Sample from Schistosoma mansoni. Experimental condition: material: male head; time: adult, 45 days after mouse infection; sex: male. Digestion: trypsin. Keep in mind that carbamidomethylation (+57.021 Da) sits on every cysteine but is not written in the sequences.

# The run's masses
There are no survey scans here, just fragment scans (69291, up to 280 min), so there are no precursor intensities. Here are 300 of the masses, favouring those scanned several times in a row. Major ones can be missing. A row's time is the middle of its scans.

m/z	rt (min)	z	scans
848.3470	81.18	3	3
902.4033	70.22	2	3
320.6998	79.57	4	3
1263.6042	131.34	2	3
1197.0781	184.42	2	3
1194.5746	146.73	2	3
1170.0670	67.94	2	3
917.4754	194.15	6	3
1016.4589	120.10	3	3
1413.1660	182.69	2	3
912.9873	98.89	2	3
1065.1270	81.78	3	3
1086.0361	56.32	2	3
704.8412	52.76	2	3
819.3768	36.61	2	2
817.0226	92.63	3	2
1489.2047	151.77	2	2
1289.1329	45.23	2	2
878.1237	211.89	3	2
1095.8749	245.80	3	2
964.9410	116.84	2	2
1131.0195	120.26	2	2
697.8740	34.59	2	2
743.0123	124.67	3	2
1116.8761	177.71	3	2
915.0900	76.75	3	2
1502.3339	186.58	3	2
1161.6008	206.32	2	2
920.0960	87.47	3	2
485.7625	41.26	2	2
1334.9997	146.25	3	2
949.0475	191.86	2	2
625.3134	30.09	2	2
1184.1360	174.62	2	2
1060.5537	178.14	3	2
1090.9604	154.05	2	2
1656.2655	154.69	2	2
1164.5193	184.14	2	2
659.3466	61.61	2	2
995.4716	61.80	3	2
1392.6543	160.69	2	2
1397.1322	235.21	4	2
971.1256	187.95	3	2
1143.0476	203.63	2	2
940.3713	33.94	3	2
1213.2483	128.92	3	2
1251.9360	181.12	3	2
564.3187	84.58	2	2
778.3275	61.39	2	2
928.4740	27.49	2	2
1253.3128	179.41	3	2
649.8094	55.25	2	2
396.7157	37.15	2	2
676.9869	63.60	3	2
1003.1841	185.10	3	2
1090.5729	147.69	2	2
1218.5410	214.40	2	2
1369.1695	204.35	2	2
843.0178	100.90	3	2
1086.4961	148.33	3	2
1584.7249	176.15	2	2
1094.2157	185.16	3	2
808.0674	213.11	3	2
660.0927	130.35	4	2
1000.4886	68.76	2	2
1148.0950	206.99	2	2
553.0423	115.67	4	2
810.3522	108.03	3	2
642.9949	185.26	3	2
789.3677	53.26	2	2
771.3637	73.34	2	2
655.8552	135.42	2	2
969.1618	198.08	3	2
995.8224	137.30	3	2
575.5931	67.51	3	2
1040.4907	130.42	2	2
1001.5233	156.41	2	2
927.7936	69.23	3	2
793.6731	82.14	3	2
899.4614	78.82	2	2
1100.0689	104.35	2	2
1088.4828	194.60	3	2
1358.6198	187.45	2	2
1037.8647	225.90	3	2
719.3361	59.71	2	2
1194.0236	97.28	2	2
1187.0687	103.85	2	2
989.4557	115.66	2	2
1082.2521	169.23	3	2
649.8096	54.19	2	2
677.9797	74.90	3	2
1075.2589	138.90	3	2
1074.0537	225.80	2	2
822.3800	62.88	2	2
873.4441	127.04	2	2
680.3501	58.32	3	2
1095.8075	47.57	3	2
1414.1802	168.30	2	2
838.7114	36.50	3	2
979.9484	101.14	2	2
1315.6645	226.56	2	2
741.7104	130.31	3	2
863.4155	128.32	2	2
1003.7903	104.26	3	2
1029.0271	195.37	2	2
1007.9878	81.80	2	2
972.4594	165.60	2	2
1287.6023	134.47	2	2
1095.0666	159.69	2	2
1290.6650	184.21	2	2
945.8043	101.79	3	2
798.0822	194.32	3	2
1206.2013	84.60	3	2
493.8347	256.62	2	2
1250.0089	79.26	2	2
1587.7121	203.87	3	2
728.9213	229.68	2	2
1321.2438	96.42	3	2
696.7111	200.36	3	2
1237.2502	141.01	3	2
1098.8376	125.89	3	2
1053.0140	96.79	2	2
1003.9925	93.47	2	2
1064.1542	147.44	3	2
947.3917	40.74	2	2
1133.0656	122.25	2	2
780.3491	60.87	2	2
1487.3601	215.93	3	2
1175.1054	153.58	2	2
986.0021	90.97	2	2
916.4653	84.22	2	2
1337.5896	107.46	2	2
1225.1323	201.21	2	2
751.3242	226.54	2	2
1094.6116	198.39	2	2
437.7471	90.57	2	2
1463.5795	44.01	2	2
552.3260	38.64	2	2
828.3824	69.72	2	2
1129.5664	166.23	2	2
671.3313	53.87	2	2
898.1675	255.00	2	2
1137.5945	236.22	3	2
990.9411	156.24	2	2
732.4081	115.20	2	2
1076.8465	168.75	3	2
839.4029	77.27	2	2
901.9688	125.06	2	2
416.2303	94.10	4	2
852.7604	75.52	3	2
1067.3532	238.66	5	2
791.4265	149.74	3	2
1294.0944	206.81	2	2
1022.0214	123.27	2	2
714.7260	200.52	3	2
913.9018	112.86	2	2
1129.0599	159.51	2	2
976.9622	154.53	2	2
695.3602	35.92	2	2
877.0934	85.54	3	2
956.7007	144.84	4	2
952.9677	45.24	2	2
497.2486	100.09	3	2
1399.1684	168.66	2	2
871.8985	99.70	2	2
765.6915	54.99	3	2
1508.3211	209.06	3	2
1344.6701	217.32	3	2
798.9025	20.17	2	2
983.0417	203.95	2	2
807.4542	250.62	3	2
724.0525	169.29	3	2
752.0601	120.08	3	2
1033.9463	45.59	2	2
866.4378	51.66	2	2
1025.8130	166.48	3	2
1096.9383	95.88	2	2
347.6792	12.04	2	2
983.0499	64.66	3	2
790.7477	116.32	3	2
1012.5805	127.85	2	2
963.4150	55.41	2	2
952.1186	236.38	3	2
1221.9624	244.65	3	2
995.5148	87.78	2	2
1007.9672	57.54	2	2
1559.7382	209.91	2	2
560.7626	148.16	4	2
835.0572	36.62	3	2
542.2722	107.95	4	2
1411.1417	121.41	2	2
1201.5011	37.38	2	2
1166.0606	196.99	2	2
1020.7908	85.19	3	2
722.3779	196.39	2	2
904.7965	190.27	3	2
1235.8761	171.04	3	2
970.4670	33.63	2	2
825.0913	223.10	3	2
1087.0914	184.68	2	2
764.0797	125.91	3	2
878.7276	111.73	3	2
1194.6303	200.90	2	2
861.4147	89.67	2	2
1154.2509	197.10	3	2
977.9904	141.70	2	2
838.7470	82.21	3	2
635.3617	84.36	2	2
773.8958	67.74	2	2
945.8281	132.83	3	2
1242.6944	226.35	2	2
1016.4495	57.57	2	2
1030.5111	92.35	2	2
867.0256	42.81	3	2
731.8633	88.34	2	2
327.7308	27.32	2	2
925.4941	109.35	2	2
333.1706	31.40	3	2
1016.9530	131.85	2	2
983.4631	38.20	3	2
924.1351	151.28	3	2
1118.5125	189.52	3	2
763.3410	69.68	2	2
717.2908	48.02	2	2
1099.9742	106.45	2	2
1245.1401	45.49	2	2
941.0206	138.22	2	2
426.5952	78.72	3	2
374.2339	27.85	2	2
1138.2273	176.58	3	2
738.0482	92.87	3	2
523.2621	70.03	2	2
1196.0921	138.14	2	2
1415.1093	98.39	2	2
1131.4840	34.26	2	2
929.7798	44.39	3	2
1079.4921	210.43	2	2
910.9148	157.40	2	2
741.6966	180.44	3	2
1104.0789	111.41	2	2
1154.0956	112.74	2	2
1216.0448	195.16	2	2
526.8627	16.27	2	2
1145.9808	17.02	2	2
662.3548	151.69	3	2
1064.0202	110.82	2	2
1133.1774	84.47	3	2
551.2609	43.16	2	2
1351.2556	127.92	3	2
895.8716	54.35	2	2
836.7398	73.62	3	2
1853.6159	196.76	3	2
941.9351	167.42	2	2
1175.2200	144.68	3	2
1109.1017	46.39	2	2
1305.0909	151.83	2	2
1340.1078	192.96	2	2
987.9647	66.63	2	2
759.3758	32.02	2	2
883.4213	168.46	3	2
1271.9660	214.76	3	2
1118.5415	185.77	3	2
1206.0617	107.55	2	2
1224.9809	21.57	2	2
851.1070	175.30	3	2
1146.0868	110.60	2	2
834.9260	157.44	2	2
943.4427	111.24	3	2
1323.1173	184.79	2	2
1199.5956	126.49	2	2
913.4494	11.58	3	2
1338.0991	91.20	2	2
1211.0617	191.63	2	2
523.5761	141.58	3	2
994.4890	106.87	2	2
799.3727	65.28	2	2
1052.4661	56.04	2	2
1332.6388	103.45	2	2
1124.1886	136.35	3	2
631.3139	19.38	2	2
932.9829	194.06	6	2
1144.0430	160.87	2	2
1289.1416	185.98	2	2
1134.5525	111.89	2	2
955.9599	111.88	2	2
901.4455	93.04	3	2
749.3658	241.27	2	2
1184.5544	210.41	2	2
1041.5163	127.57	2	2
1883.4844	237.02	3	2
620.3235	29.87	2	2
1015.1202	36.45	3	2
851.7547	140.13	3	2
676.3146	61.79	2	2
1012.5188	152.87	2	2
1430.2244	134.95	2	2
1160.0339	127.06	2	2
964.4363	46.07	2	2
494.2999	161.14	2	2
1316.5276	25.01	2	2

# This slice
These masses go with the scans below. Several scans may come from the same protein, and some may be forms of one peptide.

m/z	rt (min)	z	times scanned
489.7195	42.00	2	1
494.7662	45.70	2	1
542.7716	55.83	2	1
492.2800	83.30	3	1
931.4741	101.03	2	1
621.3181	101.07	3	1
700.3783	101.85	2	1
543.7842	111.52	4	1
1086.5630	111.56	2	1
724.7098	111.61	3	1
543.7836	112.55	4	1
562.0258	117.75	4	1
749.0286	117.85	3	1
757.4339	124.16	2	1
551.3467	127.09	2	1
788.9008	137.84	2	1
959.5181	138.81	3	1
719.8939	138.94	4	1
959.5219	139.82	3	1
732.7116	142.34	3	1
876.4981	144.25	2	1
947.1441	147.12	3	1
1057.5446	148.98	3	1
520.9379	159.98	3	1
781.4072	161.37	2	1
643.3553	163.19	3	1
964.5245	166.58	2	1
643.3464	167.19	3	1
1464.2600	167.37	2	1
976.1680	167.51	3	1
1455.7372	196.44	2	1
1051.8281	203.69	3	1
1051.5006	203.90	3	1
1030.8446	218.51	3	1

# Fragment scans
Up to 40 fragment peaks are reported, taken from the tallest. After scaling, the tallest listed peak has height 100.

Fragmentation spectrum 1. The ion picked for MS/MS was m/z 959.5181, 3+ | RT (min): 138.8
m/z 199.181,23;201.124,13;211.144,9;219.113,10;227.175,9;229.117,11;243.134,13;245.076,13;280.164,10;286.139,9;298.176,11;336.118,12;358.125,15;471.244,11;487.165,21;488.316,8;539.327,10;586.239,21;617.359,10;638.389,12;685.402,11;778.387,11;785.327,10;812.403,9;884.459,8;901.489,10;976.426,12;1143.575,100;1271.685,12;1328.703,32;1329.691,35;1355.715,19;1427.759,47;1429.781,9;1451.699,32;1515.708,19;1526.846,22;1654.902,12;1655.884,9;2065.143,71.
Hits:
1. LLDGGENLPLSIQVVGKPYHEETVLR (fairly high, 90%)
From: Putative amidase (A0A3Q0KBP6)
Peak identities: {"a2": 199.181, "LS internal": 201.124, "LP internal": 211.144, "b2": 227.175, "LD internal": 229.117, "PLS-H2O internal": 280.164, "LDG internal": 286.139, "PLS internal": 298.176, "y4": 488.316, "y5": 617.359, "PLSIQV internal": 638.389, "b8": 812.403, "y9": 1143.575, "y10": 1271.685, "y11": 1328.703, "y12": 1427.759, "y13": 1526.846, "y14": 1654.902, "y18": 2065.143}

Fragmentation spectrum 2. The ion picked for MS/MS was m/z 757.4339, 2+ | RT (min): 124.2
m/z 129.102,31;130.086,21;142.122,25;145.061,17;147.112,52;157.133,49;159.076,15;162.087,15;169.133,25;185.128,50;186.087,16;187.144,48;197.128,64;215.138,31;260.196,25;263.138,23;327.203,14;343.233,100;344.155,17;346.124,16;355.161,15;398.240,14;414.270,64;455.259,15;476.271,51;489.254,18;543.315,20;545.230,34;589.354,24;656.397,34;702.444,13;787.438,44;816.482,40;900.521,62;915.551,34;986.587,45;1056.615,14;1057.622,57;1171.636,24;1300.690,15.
Hits:
1. LASGQAAVNLISEIK (high, 99%)
From: Putative amidase (A0A3Q0KBP6)
Peak identities: {"y1-H2O": 129.102, "y1-NH3": 130.086, "y1": 147.112, "a2": 157.133, "b2": 185.128, "y2": 260.196, "VNL internal": 327.203, "ASGQ internal": 344.155, "AVNL internal": 398.240, "y4": 476.271, "y5": 589.354, "y6": 702.444, "y7": 816.482, "y8": 915.551, "y9": 986.587, "y10": 1057.622}
Looks chimeric with: LTEDGVLMLEAPVK, charge 2, m/z 757.91; its peaks: b2 215.138, y3 343.233, y4 414.270, y5 543.315, y6 656.397, y7 787.438, y8 900.521, y10 1056.615, y11 1171.636

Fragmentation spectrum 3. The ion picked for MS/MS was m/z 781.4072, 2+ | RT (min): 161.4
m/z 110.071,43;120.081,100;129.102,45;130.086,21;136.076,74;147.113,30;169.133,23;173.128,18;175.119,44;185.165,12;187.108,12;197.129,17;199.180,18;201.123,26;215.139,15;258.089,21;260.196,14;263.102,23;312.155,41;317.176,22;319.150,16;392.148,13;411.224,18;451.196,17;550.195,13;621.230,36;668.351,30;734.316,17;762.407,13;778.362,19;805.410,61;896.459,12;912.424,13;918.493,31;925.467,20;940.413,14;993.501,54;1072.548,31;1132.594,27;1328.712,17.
Hits:
1. MTPVDVLHAFQFR via the M+1 peak (high, 99%)
From: Putative amidase (A0A3Q0KBP6)
Peak identities: {"imm H": 110.071, "imm F": 120.081, "y1": 175.119, "PVD internal": 312.155, "PVDV internal": 411.224, "y5": 668.351, "y6": 805.410, "y7": 918.493, "y9": 1132.594, "y11": 1328.712}

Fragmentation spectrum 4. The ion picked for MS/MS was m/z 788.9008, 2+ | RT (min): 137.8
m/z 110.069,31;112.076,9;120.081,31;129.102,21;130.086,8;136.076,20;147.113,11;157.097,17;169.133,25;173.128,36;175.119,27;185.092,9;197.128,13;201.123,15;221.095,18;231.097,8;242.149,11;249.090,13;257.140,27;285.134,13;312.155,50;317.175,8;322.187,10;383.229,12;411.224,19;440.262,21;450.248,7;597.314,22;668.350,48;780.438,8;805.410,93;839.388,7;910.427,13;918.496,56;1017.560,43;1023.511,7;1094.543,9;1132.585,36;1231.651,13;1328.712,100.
Hits:
1. M[Oxidation]TPVDVLHAFQFR (high, 99%)
From: Putative amidase (A0A3Q0KBP6)
Peak identities: {"imm H": 110.069, "imm F": 120.081, "PV-CO internal": 169.133, "y1": 175.119, "b2-CH4SO": 185.092, "PV internal": 197.128, "a2": 221.095, "b2": 249.090, "PVD internal": 312.155, "y2": 322.187, "PVDV internal": 411.224, "y3": 450.248, "y4": 597.314, "y5": 668.350, "y6": 805.410, "y7": 918.496, "y8": 1017.560, "y9": 1132.585, "y10": 1231.651, "y11": 1328.712}

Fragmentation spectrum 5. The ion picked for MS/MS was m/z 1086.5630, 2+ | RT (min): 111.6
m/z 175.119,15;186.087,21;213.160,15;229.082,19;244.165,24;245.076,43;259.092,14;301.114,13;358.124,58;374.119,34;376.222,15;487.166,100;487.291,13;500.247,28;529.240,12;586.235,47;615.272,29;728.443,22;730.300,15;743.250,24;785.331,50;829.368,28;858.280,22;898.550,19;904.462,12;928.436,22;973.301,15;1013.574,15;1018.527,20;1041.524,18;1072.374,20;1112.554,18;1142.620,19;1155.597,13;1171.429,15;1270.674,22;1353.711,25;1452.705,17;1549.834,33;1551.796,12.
Hits:
1. VIYLHDYIHPNEYISAPK (fairly high, 90%)
From: Ecto-phosphodiesterase (PDE, C4QCZ2)
Peak identities: {"b2": 213.160, "y2": 244.165, "b3": 376.222, "b7": 904.462, "y9": 1018.527, "y10": 1155.597}
Looks chimeric with: NADMEPVM[Oxidation]QEDAVQIAAVAR, charge 2, m/z 1087.52; its peaks: y1 175.119, b2 186.087, b3 301.114, y7 728.443, y9 898.550, y10 1013.574, y11 1142.620, y12 1270.674

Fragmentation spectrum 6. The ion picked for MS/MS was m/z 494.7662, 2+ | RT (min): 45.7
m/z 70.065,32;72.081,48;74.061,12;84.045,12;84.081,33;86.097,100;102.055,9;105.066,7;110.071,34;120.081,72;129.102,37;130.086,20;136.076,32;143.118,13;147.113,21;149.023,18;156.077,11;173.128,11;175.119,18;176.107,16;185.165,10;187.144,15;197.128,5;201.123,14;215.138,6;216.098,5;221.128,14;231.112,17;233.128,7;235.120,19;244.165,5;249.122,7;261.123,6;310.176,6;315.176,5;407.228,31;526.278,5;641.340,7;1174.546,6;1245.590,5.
Hits:
1. FTVPHPYK (high, 99%)
From: Putative amidase (A0A3Q0KBP6)
Peak identities: {"imm P": 70.065, "imm V": 72.081, "imm T": 74.061, "imm K-NH3": 84.081, "imm H": 110.071, "imm F": 120.081, "y1-H2O": 129.102, "y1-NH3": 130.086, "imm Y": 136.076, "y1": 147.113, "TV-CO internal": 173.128, "VP internal": 197.128, "TV internal": 201.123, "a2": 221.128, "b2-H2O": 231.112, "PY-CO internal": 233.128, "PH internal": 235.120, "b2": 249.122, "PY internal": 261.123, "y2": 310.176, "y3": 407.228, "y4-H2O": 526.278, "y5": 641.340}

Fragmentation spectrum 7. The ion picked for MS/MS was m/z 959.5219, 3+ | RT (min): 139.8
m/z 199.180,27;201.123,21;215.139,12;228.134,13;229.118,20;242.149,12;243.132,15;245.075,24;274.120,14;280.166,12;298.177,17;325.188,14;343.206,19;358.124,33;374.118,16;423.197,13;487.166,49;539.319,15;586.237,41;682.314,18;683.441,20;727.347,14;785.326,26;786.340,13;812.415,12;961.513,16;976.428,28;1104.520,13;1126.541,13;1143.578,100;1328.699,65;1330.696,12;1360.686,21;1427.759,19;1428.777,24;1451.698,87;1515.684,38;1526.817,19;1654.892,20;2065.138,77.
The same precursor as scan 1. Shared peaks include scan 1's b8, y9, y11, y12, y13, y14 and y18.
Hits:
1. LLDGGENLPLSIQVVGKPYHEETVLR (low, 60%)
From: Putative amidase (A0A3Q0KBP6), if the peptide is right
Peak identities: {"a2": 199.180, "PLS-H2O internal": 280.166, "PLS internal": 298.177, "NLP internal": 325.188, "PLSIQ internal": 539.319, "b8": 812.415, "y9-NH3": 1126.541, "y9": 1143.578, "y11": 1328.699, "y12": 1427.759, "y13": 1526.817, "y14": 1654.892, "y18": 2065.138}

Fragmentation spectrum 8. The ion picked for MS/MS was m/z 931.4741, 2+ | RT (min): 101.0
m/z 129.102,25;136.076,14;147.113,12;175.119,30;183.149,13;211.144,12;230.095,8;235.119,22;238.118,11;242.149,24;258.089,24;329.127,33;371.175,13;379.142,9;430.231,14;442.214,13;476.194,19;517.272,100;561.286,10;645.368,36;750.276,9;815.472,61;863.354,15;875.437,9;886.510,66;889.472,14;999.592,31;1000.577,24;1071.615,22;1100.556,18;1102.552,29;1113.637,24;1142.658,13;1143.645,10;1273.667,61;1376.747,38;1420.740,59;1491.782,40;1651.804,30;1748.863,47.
Hits:
1. IPCAFCNLAGLKPTSGR (high, 99%)
From: Putative amidase (A0A3Q0KBP6)
Peak identities: {"y1": 175.119, "a2": 183.149, "b2": 211.144, "PC-CO internal": 230.095, "LAG internal": 242.149, "PC internal": 258.089, "PCA internal": 329.127, "b3": 371.175, "CAF internal": 379.142, "b4": 442.214, "PCAF internal": 476.194, "y5": 517.272, "y6": 645.368, "y8": 815.472, "b7": 863.354, "y9": 886.510, "y10": 999.592, "y11": 1113.637, "y12": 1273.667, "y13": 1420.740, "y14": 1491.782, "y15": 1651.804, "y16": 1748.863}

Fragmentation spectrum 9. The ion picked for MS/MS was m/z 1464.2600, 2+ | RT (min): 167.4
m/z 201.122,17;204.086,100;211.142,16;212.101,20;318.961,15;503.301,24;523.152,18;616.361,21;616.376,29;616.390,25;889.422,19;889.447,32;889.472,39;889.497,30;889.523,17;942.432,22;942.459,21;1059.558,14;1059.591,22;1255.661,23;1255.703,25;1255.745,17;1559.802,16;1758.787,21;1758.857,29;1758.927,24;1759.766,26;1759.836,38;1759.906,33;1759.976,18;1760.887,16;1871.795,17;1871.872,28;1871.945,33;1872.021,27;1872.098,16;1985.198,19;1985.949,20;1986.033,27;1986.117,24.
Hits:
1. LPGGSSSGEAVLLAQCGSPVGIGTDIAGSIR via the M+1 peak (fairly high, 85%)
From: Putative amidase (A0A3Q0KBP6)
Peak identities: {"b2": 211.142, "PGG internal": 212.101, "y5": 503.301, "y6": 616.376, "y9": 889.472, "b11": 942.459, "y11": 1059.591, "y13": 1255.703, "y16": 1559.802, "y18": 1758.857, "y19": 1871.945}

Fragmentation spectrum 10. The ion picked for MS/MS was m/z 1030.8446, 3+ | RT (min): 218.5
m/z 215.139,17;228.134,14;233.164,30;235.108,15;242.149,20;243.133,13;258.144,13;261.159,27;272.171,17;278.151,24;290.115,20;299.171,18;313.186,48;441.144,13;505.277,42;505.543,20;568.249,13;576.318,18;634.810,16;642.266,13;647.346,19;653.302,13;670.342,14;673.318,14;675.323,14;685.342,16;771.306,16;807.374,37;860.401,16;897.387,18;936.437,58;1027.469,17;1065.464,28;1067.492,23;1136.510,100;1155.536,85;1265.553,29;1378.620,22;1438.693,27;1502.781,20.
Hits:
1. ALQLQDNNNSGIALFILEAEECAANLMK (fairly high, 90%)
From: Putative amidase (A0A3Q0KBP6)
Peak identities: {"LE-CO internal": 215.139, "NL internal": 228.134, "LF-CO internal": 233.164, "LQ internal": 242.149, "LE internal": 243.133, "SGI internal": 258.144, "LF internal": 261.159, "y2": 278.151, "ANL internal": 299.171, "b3": 313.186, "y4": 505.277, "y5": 576.318, "y6": 647.346, "y7": 807.374, "y8": 936.437, "y9": 1065.464, "y10": 1136.510, "b11": 1155.536, "y11": 1265.553, "y12": 1378.620}

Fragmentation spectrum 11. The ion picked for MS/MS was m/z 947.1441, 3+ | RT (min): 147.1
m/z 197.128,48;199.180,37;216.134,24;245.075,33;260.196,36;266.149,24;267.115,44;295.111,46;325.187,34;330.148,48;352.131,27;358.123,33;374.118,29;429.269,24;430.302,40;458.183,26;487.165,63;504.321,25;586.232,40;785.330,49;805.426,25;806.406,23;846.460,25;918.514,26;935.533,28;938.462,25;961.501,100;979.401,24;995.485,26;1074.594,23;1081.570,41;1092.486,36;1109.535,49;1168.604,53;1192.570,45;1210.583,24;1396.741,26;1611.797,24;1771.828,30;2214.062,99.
Hits:
1. LTQPSVPMTICSENLSYLCEQIKK (fairly high, 90%)
From: Putative amidase (A0A3Q0KBP6)
Peak identities: {"b2-H2O": 197.128, "b3-H2O": 325.187, "PMT internal": 330.148, "y6": 805.426, "y13++": 806.406, "y7": 918.514, "b9-NH3": 938.462, "y8": 1081.570, "y9": 1168.604, "b11-H2O": 1210.583, "y13": 1611.797, "y14": 1771.828, "y18": 2214.062}

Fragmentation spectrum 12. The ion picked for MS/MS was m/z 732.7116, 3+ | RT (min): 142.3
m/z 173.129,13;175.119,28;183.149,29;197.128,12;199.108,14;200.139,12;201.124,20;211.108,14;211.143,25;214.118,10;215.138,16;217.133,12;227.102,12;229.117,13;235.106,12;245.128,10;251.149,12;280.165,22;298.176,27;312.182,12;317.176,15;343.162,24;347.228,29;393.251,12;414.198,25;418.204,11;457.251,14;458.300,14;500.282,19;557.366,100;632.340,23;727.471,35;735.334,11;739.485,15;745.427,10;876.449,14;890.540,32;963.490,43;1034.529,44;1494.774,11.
Hits:
1. FPM[Oxidation]NIDKDSELYGIPISIK (fairly high, 90%)
From: Putative amidase (A0A3Q0KBP6)
Peak identities: {"a2": 217.133, "b2": 245.128, "PIS-H2O internal": 280.165, "PIS internal": 298.176, "NID internal": 343.162, "y3": 347.228, "y5": 557.366, "y7": 727.471, "b12++": 735.334, "y8": 890.540}

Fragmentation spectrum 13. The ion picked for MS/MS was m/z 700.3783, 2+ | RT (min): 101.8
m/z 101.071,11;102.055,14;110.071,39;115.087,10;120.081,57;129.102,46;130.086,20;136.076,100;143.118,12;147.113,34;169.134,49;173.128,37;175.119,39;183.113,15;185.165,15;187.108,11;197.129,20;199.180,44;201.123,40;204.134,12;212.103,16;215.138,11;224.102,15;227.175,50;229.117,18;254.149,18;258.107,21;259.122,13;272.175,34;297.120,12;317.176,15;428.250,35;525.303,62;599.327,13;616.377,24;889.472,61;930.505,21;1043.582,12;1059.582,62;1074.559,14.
Hits:
1. GSPVGIGTDIAGSIR (medium, 75%)
2. GSPVGIGTDLAGSIR (very low, 15%)
From: Putative amidase (A0A3Q0KBP6)
Peak identities under the best match: {"y1": 175.119, "b3-H2O": 224.102, "y6": 616.377, "y9": 889.472, "y11": 1059.582}

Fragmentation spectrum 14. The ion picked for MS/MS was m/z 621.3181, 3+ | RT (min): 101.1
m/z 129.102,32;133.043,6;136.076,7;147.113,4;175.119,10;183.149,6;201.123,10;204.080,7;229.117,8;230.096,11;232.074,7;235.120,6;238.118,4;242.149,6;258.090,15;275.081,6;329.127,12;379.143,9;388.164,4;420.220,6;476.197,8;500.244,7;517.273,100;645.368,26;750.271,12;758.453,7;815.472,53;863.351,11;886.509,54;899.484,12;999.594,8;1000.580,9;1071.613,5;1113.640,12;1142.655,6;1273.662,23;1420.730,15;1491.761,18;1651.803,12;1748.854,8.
Same neutral mass as scan 8, at another charge and at about the same time. Recurring here: that scan's y9, y10, y11, y12, y13, y14, y15 and y16.
Hits:
1. IPCAFCNLAGLKPTSGR (high, 99%)
From: Putative amidase (A0A3Q0KBP6)
Peak identities: {"imm C(cam)": 133.043, "y1": 175.119, "a2": 183.149, "CA-CO internal": 204.080, "PC-CO internal": 230.096, "CA internal": 232.074, "LAG internal": 242.149, "PC internal": 258.090, "CN internal": 275.081, "PCA internal": 329.127, "CAF internal": 379.143, "CNL internal": 388.164, "y4": 420.220, "PCAF internal": 476.197, "y5-NH3": 500.244, "y5": 517.273, "y6": 645.368, "PCAFCN internal": 750.271, "y7": 758.453, "y8": 815.472, "b7": 863.351, "y9": 886.509, "y10": 999.594, "y11": 1113.640, "y12": 1273.662, "y13": 1420.730, "y14": 1491.761, "y15": 1651.803, "y16": 1748.854}

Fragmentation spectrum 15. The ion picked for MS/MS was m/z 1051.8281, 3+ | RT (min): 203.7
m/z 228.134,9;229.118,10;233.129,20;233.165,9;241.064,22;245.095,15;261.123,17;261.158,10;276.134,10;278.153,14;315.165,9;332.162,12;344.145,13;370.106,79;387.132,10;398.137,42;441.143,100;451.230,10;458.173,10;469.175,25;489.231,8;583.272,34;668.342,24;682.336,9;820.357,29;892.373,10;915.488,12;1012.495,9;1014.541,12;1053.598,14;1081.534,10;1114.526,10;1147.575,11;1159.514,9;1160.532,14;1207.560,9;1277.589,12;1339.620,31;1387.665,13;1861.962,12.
Hits:
1. ALLCPTMFDLDPYVIPM[Oxidation]SFDQVSYEGK via the M+1 peak (low, 55%)
From: Putative amidase (A0A3Q0KBP6), if the peptide is right
Peak identities: {"y3-H2O": 315.165, "y5": 583.272, "y6": 682.336, "y10": 1159.514, "b11": 1277.589, "y23-NH3++": 1339.620}

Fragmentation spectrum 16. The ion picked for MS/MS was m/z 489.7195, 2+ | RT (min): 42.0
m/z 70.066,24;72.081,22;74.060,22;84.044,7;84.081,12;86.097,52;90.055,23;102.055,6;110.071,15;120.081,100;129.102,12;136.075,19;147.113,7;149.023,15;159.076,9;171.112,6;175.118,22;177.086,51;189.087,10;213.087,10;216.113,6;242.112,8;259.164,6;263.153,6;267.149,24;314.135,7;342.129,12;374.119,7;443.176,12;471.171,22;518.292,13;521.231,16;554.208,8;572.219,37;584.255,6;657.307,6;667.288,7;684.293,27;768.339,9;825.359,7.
Hits:
1. FFYGSSDR (fairly high, 90%)
From: Ecto-phosphodiesterase (PDE, C4QCZ2)
Peak identities: {"imm F": 120.081, "imm Y": 136.075, "y1": 175.118, "a2": 267.149, "y5": 521.231, "b5-H2O": 584.255, "y6": 684.293}

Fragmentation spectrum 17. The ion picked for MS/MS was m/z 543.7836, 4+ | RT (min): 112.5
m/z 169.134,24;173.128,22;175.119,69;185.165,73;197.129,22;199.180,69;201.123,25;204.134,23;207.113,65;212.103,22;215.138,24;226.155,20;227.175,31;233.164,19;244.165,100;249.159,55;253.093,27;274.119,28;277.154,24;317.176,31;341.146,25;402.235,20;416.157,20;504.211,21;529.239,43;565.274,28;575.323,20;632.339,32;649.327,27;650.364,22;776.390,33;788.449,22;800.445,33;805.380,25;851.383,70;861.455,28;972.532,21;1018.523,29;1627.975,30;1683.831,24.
Hits:
1. VIYLHDYIHPNEYISAPK (low, 60%)
From: Ecto-phosphodiesterase (PDE, C4QCZ2), if the peptide is right
Peak identities: {"a2": 185.165, "y2-H2O": 226.155, "y2": 244.165, "y5-H2O++": 249.159, "PNE internal": 341.146, "y4": 402.235, "HDY internal": 416.157, "PNEY internal": 504.211, "YLHD internal": 529.239, "y9": 1018.523, "y14": 1683.831}

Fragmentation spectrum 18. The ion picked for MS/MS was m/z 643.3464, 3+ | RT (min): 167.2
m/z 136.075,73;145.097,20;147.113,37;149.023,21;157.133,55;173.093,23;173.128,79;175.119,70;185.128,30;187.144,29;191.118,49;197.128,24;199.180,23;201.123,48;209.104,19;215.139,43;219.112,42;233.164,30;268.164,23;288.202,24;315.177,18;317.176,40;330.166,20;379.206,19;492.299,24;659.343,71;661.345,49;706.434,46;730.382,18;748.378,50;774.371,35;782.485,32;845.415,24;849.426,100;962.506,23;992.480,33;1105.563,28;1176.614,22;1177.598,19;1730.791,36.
Hits:
1. AFILGLHALFADGGQELR (fairly high, 90%)
From: Putative amidase (A0A3Q0KBP6)
Peak identities: {"y1": 175.119, "a2": 191.118, "b2": 219.112, "y2": 288.202, "GLHA internal": 379.206, "y6": 659.343, "y7": 774.371, "y8": 845.415, "y9": 992.480, "y10": 1105.563, "y11": 1176.614}

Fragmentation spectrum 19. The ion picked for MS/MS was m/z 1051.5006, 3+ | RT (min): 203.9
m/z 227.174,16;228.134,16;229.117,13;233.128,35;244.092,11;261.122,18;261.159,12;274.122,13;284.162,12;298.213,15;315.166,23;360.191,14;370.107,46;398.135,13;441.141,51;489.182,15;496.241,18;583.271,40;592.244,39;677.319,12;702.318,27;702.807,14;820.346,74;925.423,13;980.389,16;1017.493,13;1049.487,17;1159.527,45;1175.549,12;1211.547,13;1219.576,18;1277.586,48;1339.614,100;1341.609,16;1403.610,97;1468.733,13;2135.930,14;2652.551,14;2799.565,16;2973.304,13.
Hits:
1. ALLCPTMFDLDPYVIPM[Oxidation]SFDQVSYEGK (fairly high, 90%)
From: Putative amidase (A0A3Q0KBP6)
Peak identities: {"LL internal": 227.174, "QV internal": 228.134, "DL internal": 229.117, "PY-CO internal": 233.128, "DQ internal": 244.092, "PY internal": 261.122, "LC internal": 274.122, "b3": 298.213, "y3-H2O": 315.166, "PYV internal": 360.191, "y4": 496.241, "y5": 583.271, "PTMFD internal": 592.244, "y12++": 702.318, "y8": 925.423, "b9": 1049.487, "y10": 1159.527, "b11": 1277.586, "y23-NH3++": 1339.614, "y12": 1403.610}

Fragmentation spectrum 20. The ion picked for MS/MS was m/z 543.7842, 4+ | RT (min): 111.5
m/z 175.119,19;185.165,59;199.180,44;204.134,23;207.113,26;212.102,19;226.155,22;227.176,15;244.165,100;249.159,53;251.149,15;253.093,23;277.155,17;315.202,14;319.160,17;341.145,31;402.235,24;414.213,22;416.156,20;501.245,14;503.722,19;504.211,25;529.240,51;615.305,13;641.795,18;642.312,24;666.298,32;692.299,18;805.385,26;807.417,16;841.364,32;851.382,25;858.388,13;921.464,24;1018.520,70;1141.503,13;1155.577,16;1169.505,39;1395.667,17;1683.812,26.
The same neutral mass as scan 5, in a different charge state and at about the same time. Shared peaks include scan 5's y2, y9 and y10.
Hits:
1. VIYLHDYIHPNEYISAPK (fairly high, 90%)
From: Ecto-phosphodiesterase (PDE, C4QCZ2)
Peak identities: {"a2": 185.165, "y2-H2O": 226.155, "y2": 244.165, "y5-H2O++": 249.159, "y3": 315.202, "PNE internal": 341.145, "y4": 402.235, "YLH internal": 414.213, "HDY internal": 416.156, "y9-NH3++": 501.245, "PNEY internal": 504.211, "YLHD internal": 529.240, "y7": 807.417, "y8": 921.464, "y9": 1018.520, "y10": 1155.577, "y14": 1683.812}

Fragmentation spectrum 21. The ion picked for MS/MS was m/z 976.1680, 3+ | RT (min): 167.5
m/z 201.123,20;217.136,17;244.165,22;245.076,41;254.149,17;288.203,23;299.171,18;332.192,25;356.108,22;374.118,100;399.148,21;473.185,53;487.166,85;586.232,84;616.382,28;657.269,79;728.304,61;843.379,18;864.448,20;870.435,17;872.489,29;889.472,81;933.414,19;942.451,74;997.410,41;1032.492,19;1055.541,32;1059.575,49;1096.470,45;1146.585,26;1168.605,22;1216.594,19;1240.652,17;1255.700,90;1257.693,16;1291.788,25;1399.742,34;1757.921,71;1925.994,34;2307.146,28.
Hits:
1. LPGGSSSGEAVLLAQCGSPVGIGTDIAGSIR (fairly high, 90%)
From: Putative amidase (A0A3Q0KBP6)
Peak identities: {"PVG internal": 254.149, "y2": 288.203, "y6": 616.382, "b10": 843.379, "y9": 889.472, "b11": 942.451, "b12": 1055.541, "y11": 1059.575, "b13": 1168.605, "y13": 1255.700, "y15": 1399.742}

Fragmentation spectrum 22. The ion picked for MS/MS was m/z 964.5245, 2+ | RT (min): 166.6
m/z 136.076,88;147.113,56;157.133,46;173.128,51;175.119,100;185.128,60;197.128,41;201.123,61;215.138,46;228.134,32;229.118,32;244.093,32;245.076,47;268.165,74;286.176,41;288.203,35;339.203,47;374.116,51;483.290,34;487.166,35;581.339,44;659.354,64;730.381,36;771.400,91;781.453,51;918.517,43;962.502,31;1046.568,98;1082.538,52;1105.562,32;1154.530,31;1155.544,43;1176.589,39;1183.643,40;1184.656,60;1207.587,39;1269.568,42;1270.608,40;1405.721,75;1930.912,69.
Same neutral mass as scan 18, in a different charge state. Shared peaks include that scan's y1, y2, y6, y10 and y11.
Hits:
1. AFILGLHALFADGGQELR (fairly high, 85%)
From: Putative amidase (A0A3Q0KBP6)
Peak identities: {"y1": 175.119, "y2": 288.203, "y6": 659.354, "y10": 1105.562, "y11": 1176.589}

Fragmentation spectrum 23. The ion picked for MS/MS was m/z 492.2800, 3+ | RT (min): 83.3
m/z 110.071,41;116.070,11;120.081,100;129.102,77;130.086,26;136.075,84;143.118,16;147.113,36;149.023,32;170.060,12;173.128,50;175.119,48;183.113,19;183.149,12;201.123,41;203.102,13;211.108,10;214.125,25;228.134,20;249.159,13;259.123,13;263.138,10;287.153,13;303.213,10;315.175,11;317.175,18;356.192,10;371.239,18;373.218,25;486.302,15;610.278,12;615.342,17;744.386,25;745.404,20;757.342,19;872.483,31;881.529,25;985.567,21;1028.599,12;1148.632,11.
Hits:
1. LNVYLKEELPTR (high, 99%)
From: Ecto-phosphodiesterase (PDE, C4QCZ2)
Peak identities: {"imm Y": 136.075, "y1": 175.119, "b2-NH3": 211.108, "b2": 228.134, "y3-NH3": 356.192, "y3": 373.218, "y4": 486.302, "y5": 615.342, "y6": 744.386, "y7": 872.483, "y8": 985.567, "y9": 1148.632}

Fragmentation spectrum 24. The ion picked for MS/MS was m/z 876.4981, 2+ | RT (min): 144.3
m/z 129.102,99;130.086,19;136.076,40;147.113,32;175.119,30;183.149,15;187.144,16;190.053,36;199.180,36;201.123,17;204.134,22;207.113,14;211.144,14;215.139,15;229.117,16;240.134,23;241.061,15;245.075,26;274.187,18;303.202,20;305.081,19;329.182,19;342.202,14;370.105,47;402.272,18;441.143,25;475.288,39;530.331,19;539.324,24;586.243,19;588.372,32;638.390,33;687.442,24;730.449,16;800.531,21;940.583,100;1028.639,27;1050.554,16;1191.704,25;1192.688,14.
Hits:
1. LLDGGENLPLSIQVVGK (high, 99%)
From: Putative amidase (A0A3Q0KBP6)
Peak identities: {"y1-H2O": 129.102, "y1-NH3": 130.086, "y1": 147.113, "a2": 199.180, "y2": 204.134, "y3": 303.202, "SIQ internal": 329.182, "b3": 342.202, "y4": 402.272, "y5": 530.331, "PLSIQV internal": 638.390, "y7": 730.449, "y9": 940.583}

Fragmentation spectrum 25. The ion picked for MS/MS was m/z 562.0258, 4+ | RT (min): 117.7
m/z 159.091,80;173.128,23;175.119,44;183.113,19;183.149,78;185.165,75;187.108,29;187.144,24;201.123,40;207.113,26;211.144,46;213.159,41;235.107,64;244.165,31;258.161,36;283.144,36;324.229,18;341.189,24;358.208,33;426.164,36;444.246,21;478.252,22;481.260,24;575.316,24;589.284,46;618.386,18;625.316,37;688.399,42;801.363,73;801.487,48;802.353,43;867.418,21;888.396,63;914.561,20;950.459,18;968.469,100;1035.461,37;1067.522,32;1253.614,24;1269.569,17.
Hits:
1. FYDVGAEPIWVTNQFHGHK (fairly high, 90%)
From: Ecto-phosphodiesterase (PDE, C4QCZ2)
Peak identities: {"imm W": 159.091, "a2": 283.144, "y3": 341.189, "b3": 426.164, "y4": 478.252, "y5": 625.316, "y7": 867.418, "y8-H2O": 950.459, "y8": 968.469, "y9": 1067.522, "y10": 1253.614}

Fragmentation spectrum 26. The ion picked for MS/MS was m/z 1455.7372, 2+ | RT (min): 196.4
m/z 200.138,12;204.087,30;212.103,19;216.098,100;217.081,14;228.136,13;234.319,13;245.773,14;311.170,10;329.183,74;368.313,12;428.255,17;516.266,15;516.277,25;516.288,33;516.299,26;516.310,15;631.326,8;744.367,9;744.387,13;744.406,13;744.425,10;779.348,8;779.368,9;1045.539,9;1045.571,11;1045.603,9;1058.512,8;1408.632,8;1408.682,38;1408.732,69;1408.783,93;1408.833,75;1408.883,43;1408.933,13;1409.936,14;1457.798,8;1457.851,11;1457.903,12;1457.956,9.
Hits:
1. SQLVIGYYSNFDDPNLIQVLDVNQR (fairly high, 90%)
From: Putative amidase (A0A3Q0KBP6)
Peak identities: {"b2": 216.098, "b3-H2O": 311.170, "b3": 329.183, "b4": 428.255, "y4": 516.288, "y5": 631.326, "b7-NH3": 744.387, "y6": 744.406, "y12": 1408.783}

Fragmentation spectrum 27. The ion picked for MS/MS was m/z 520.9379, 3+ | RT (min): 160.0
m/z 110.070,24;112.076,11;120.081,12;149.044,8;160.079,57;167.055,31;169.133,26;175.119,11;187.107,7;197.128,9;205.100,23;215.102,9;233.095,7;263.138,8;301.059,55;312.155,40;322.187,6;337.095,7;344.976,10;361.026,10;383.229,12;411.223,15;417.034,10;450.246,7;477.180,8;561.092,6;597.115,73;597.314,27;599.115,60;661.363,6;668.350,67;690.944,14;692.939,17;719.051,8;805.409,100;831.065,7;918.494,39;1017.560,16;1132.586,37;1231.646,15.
Relative to scan 4, the neutral mass is about 16.00 Da lighter. Shared peaks include scan 4's y3, y4, y5, y6, y7, y8, y9 and y10. Shifted by that mass: that scan's b2 to 233.095.
Hits:
1. MTPVDVLHAFQFR (high, 99%)
From: Putative amidase (A0A3Q0KBP6)
Peak identities: {"imm H": 110.070, "imm F": 120.081, "PV-CO internal": 169.133, "y1": 175.119, "VD-CO internal": 187.107, "PV internal": 197.128, "a2": 205.100, "VD internal": 215.102, "b2": 233.095, "PVD internal": 312.155, "y2": 322.187, "y10+++": 411.223, "y3": 450.246, "y4": 597.314, "PVDVLH internal": 661.363, "y5": 668.350, "y6": 805.409, "y7": 918.494, "y8": 1017.560, "y9": 1132.586, "y10": 1231.646}

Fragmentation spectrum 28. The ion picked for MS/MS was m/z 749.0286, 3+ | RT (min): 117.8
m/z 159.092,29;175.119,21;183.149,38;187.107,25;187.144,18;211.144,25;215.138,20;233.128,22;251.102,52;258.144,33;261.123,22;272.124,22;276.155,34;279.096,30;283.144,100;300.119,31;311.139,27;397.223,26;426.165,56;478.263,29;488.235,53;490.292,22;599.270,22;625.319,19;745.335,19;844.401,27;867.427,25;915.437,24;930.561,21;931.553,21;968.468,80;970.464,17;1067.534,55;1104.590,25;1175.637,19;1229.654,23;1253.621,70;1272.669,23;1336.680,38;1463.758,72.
The same neutral mass as scan 25, in a different charge state and at about the same time. Shared peaks include scan 25's b3, y5, y7, y8, y9 and y10.
Hits:
1. FYDVGAEPIWVTNQFHGHK (fairly high, 90%)
From: Ecto-phosphodiesterase (PDE, C4QCZ2)
Peak identities: {"imm W": 159.092, "DVG internal": 272.124, "a2": 283.144, "b2": 311.139, "PIW internal": 397.223, "b3": 426.165, "y5": 625.319, "y7": 867.427, "y8": 968.468, "y9": 1067.534, "y10": 1253.621, "y12": 1463.758}
Looks chimeric with: LNLHPLLEPSDVAVEQPDEK, charge 3, m/z 748.38; its peaks: y2 276.155, y4 488.235, y6 745.335, y7 844.401, y8 915.437, b11 1229.654

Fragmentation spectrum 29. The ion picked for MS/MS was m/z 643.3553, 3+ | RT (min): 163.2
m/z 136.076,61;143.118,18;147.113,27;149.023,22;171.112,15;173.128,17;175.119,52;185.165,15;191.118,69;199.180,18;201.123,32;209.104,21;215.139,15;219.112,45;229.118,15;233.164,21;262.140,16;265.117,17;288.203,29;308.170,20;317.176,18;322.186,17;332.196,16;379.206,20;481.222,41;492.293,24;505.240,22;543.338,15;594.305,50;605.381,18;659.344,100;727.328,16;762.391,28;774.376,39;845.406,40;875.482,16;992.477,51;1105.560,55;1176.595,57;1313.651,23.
The same neutral mass as scan 22, at another charge, but 3 min earlier. Recurring here: that scan's y1, y2, y6, y10 and y11.
Hits:
1. AFILGLHALFADGGQELR (fairly high, 90%)
From: Putative amidase (A0A3Q0KBP6)
Peak identities: {"LG-CO internal": 143.118, "LG internal": 171.112, "y1": 175.119, "a2": 191.118, "HA internal": 209.104, "b2": 219.112, "y2": 288.203, "GLH internal": 308.170, "LHA internal": 322.186, "b3": 332.196, "GLHA internal": 379.206, "y6": 659.344, "y7": 774.376, "y8": 845.406, "y9": 992.477, "y10": 1105.560, "y11": 1176.595, "y12": 1313.651}

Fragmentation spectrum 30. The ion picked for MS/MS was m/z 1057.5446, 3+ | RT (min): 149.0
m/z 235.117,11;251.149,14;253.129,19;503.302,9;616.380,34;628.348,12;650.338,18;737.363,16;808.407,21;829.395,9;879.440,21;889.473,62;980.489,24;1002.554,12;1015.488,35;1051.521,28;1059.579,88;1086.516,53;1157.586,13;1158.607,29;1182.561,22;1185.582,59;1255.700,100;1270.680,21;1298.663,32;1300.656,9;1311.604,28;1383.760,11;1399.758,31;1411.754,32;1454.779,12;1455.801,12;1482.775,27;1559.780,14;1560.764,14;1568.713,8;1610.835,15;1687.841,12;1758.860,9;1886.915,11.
Hits:
1. SRLPGGSSSGEAVLLAQCGSPVGIGTDIAGSIR via the M+1 peak (fairly high, 90%)
From: Putative amidase (A0A3Q0KBP6)
Peak identities: {"y5": 503.302, "y6": 616.380, "y13++": 628.348, "y9": 889.473, "y10": 1002.554, "b11": 1015.488, "precursor-NH3+++": 1051.521, "y11": 1059.579, "b12": 1086.516, "a13": 1157.586, "b13": 1185.582, "y13": 1255.700, "a14": 1270.680, "b14": 1298.663, "a15": 1383.760, "y15": 1399.758, "b15": 1411.754, "b16": 1482.775, "y16": 1559.780, "b17": 1610.835, "y17": 1687.841, "y18": 1758.860}

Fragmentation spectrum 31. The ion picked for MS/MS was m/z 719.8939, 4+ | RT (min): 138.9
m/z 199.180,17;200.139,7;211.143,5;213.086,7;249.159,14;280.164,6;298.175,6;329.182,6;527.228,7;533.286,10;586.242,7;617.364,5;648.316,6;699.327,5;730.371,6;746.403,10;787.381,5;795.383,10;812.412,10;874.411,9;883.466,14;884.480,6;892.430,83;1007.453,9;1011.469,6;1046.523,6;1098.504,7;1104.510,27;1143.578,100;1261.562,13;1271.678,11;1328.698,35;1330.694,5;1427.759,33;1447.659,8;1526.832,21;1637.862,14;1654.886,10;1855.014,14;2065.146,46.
The same neutral mass as scan 1, in a different charge state and at about the same time. Recurring here: that scan's y5, y9, y10, y11, y12, y13, y14 and y18.
Hits:
1. LLDGGENLPLSIQVVGKPYHEETVLR (high, 99%)
From: Putative amidase (A0A3Q0KBP6)
Peak identities: {"a2": 199.180, "LP internal": 211.143, "PLS-H2O internal": 280.164, "PLS internal": 298.175, "SIQ internal": 329.182, "y5": 617.364, "b7": 699.327, "y6": 746.403, "b8-NH3": 795.383, "b8": 812.412, "y7": 883.466, "y15++": 884.480, "b9-NH3": 892.430, "y8": 1046.523, "y9": 1143.578, "y10": 1271.678, "y11": 1328.698, "y12": 1427.759, "y13": 1526.832, "y14-NH3": 1637.862, "y14": 1654.886, "y16": 1855.014, "y18": 2065.146}
Looks chimeric with: LYGNDFSVYSHSFLCYGK, charge 3, m/z 719.66; its peaks: y4 527.228, y6 787.381, y7 874.411, y8 1011.469, y9 1098.504, y10 1261.562, y12 1447.659

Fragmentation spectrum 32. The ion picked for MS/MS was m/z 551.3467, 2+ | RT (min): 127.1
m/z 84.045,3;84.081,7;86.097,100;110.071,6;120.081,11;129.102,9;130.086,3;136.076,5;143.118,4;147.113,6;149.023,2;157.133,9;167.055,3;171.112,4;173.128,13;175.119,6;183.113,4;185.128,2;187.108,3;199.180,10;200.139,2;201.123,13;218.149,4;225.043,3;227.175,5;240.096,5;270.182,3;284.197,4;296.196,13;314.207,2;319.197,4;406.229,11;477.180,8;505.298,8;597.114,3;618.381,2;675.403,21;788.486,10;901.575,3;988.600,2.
Hits:
1. LSLLGIVSTAK (high, 99%)
From: Putative amidase (A0A3Q0KBP6)
Peak identities: {"imm K-NH3": 84.081, "imm L/I": 86.097, "y1-H2O": 129.102, "y1-NH3": 130.086, "LG-CO internal": 143.118, "y1": 147.113, "LG internal": 171.112, "a2": 173.128, "b2-H2O": 183.113, "VS internal": 187.108, "LL-CO internal": 199.180, "y2-H2O": 200.139, "b2": 201.123, "y2": 218.149, "LL internal": 227.175, "GIV internal": 270.182, "LLG internal": 284.197, "b3-H2O": 296.196, "b3": 314.207, "y3": 319.197, "y4": 406.229, "y5": 505.298, "y6": 618.381, "y7": 675.403, "y8": 788.486, "y9": 901.575, "y10": 988.600}

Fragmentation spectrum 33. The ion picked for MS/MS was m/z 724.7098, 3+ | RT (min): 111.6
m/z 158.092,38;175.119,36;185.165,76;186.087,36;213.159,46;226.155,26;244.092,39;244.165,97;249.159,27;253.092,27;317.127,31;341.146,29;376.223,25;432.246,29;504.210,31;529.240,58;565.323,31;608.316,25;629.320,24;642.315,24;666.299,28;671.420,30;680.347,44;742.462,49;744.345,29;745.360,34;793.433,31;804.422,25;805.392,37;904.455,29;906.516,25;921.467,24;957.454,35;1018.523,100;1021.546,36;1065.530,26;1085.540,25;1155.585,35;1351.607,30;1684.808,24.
The same neutral mass as scan 20, at another charge and at about the same time. Shared peaks include scan 20's y2, y8, y9 and y10.
Hits:
1. VIYLHDYIHPNEYISAPK (fairly high, 90%)
From: Ecto-phosphodiesterase (PDE, C4QCZ2)
Peak identities: {"a2": 185.165, "b2": 213.159, "y2-H2O": 226.155, "y2": 244.165, "y5-H2O++": 249.159, "PNE internal": 341.146, "b3": 376.223, "PNEY internal": 504.210, "YLHD internal": 529.240, "b7": 904.455, "y8": 921.467, "y9": 1018.523, "y10": 1155.585}
Looks chimeric with: NAMAGLGTNEQDLIDIM[Oxidation]GHR, charge 3, m/z 724.68; its peaks: y1 175.119, b2 186.087, b3 317.127, y5 629.320, y6 744.345, y9 1085.540

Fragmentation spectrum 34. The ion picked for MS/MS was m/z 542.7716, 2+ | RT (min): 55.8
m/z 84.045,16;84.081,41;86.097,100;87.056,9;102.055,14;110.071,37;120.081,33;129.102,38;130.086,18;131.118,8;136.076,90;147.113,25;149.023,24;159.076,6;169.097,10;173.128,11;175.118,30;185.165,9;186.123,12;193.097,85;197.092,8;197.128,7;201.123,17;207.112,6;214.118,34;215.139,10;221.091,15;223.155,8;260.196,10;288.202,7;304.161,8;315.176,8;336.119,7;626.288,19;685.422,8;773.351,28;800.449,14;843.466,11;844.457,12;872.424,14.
Hits:
1. GYDATM[Oxidation]GIIK (fairly high, 90%)
From: Putative amidase (A0A3Q0KBP6)
Peak identities: {"imm K-NH3": 84.081, "imm L/I": 86.097, "y1-H2O": 129.102, "y1-NH3": 130.086, "imm Y": 136.076, "y1": 147.113, "a2": 193.097, "b2": 221.091, "y2": 260.196, "b3": 336.119, "y7-CH4SO": 685.422, "y8-CH4SO": 800.449}

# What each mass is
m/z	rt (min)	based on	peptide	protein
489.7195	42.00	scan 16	FFYGSSDR	PDE
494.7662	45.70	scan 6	FTVPHPYK	Putative amidase (A0A3Q0KBP6)
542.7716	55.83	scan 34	GYDATM[Oxidation]GIIK	Putative amidase (A0A3Q0KBP6)
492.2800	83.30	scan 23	LNVYLKEELPTR	PDE
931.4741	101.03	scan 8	IPCAFCNLAGLKPTSGR	Putative amidase (A0A3Q0KBP6)
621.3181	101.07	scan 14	IPCAFCNLAGLKPTSGR	Putative amidase (A0A3Q0KBP6)
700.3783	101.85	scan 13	GSPVGIGTDIAGSIR (I or L uncertain)	Putative amidase (A0A3Q0KBP6)
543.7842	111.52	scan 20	VIYLHDYIHPNEYISAPK	PDE
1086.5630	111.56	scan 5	VIYLHDYIHPNEYISAPK	PDE
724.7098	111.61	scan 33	VIYLHDYIHPNEYISAPK	PDE
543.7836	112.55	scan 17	VIYLHDYIHPNEYISAPK (uncertain)	PDE, if the peptide is right
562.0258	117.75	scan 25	FYDVGAEPIWVTNQFHGHK	PDE
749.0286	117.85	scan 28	FYDVGAEPIWVTNQFHGHK	PDE
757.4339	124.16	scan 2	LASGQAAVNLISEIK	Putative amidase (A0A3Q0KBP6)
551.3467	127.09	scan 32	LSLLGIVSTAK	Putative amidase (A0A3Q0KBP6)
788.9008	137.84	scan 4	M[Oxidation]TPVDVLHAFQFR	Putative amidase (A0A3Q0KBP6)
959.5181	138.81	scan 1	LLDGGENLPLSIQVVGKPYHEETVLR	Putative amidase (A0A3Q0KBP6)
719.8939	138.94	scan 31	LLDGGENLPLSIQVVGKPYHEETVLR	Putative amidase (A0A3Q0KBP6)
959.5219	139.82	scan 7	LLDGGENLPLSIQVVGKPYHEETVLR (uncertain)	Putative amidase (A0A3Q0KBP6), if the peptide is right
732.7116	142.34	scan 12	FPM[Oxidation]NIDKDSELYGIPISIK	Putative amidase (A0A3Q0KBP6)
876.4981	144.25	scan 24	LLDGGENLPLSIQVVGK	Putative amidase (A0A3Q0KBP6)
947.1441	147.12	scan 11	LTQPSVPMTICSENLSYLCEQIKK	Putative amidase (A0A3Q0KBP6)
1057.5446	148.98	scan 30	SRLPGGSSSGEAVLLAQCGSPVGIGTDIAGSIR via the M+1 peak	Putative amidase (A0A3Q0KBP6)
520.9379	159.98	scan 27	MTPVDVLHAFQFR	Putative amidase (A0A3Q0KBP6)
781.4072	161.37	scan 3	MTPVDVLHAFQFR via the M+1 peak	Putative amidase (A0A3Q0KBP6)
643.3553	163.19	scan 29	AFILGLHALFADGGQELR	Putative amidase (A0A3Q0KBP6)
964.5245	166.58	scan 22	AFILGLHALFADGGQELR	Putative amidase (A0A3Q0KBP6)
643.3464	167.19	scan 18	AFILGLHALFADGGQELR	Putative amidase (A0A3Q0KBP6)
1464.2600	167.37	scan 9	LPGGSSSGEAVLLAQCGSPVGIGTDIAGSIR via the M+1 peak	Putative amidase (A0A3Q0KBP6)
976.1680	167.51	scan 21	LPGGSSSGEAVLLAQCGSPVGIGTDIAGSIR	Putative amidase (A0A3Q0KBP6)
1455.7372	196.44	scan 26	SQLVIGYYSNFDDPNLIQVLDVNQR	Putative amidase (A0A3Q0KBP6)
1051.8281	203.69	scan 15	ALLCPTMFDLDPYVIPM[Oxidation]SFDQVSYEGK via the M+1 peak (uncertain)	Putative amidase (A0A3Q0KBP6), if the peptide is right
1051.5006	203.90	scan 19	ALLCPTMFDLDPYVIPM[Oxidation]SFDQVSYEGK	Putative amidase (A0A3Q0KBP6)
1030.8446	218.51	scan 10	ALQLQDNNNSGIALFILEAEECAANLMK	Putative amidase (A0A3Q0KBP6)

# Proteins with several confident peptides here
- Scans 1, 2, 3, 4, 6, 8, 9, 10, 11, 12, 13, 14, 18, 19, 21, 22, 24, 26, 27, 29, 30, 31, 32 and 34: 17 peptides of Putative amidase (A0A3Q0KBP6). These scans cover residues 81-104, 107-166, 173-182, 235-295, 321-347, 350-374, 393-418, 468-482 and 574-599 of its 614 residues. Scans 7 and 15 may belong here too.
- Scans 5, 16, 20, 23, 25, 28 and 33: 4 peptides of Ecto-phosphodiesterase (PDE, C4QCZ2). These scans cover residues 131-149, 266-283 and 313-332 of its 458 residues. Scan 17 may belong here too.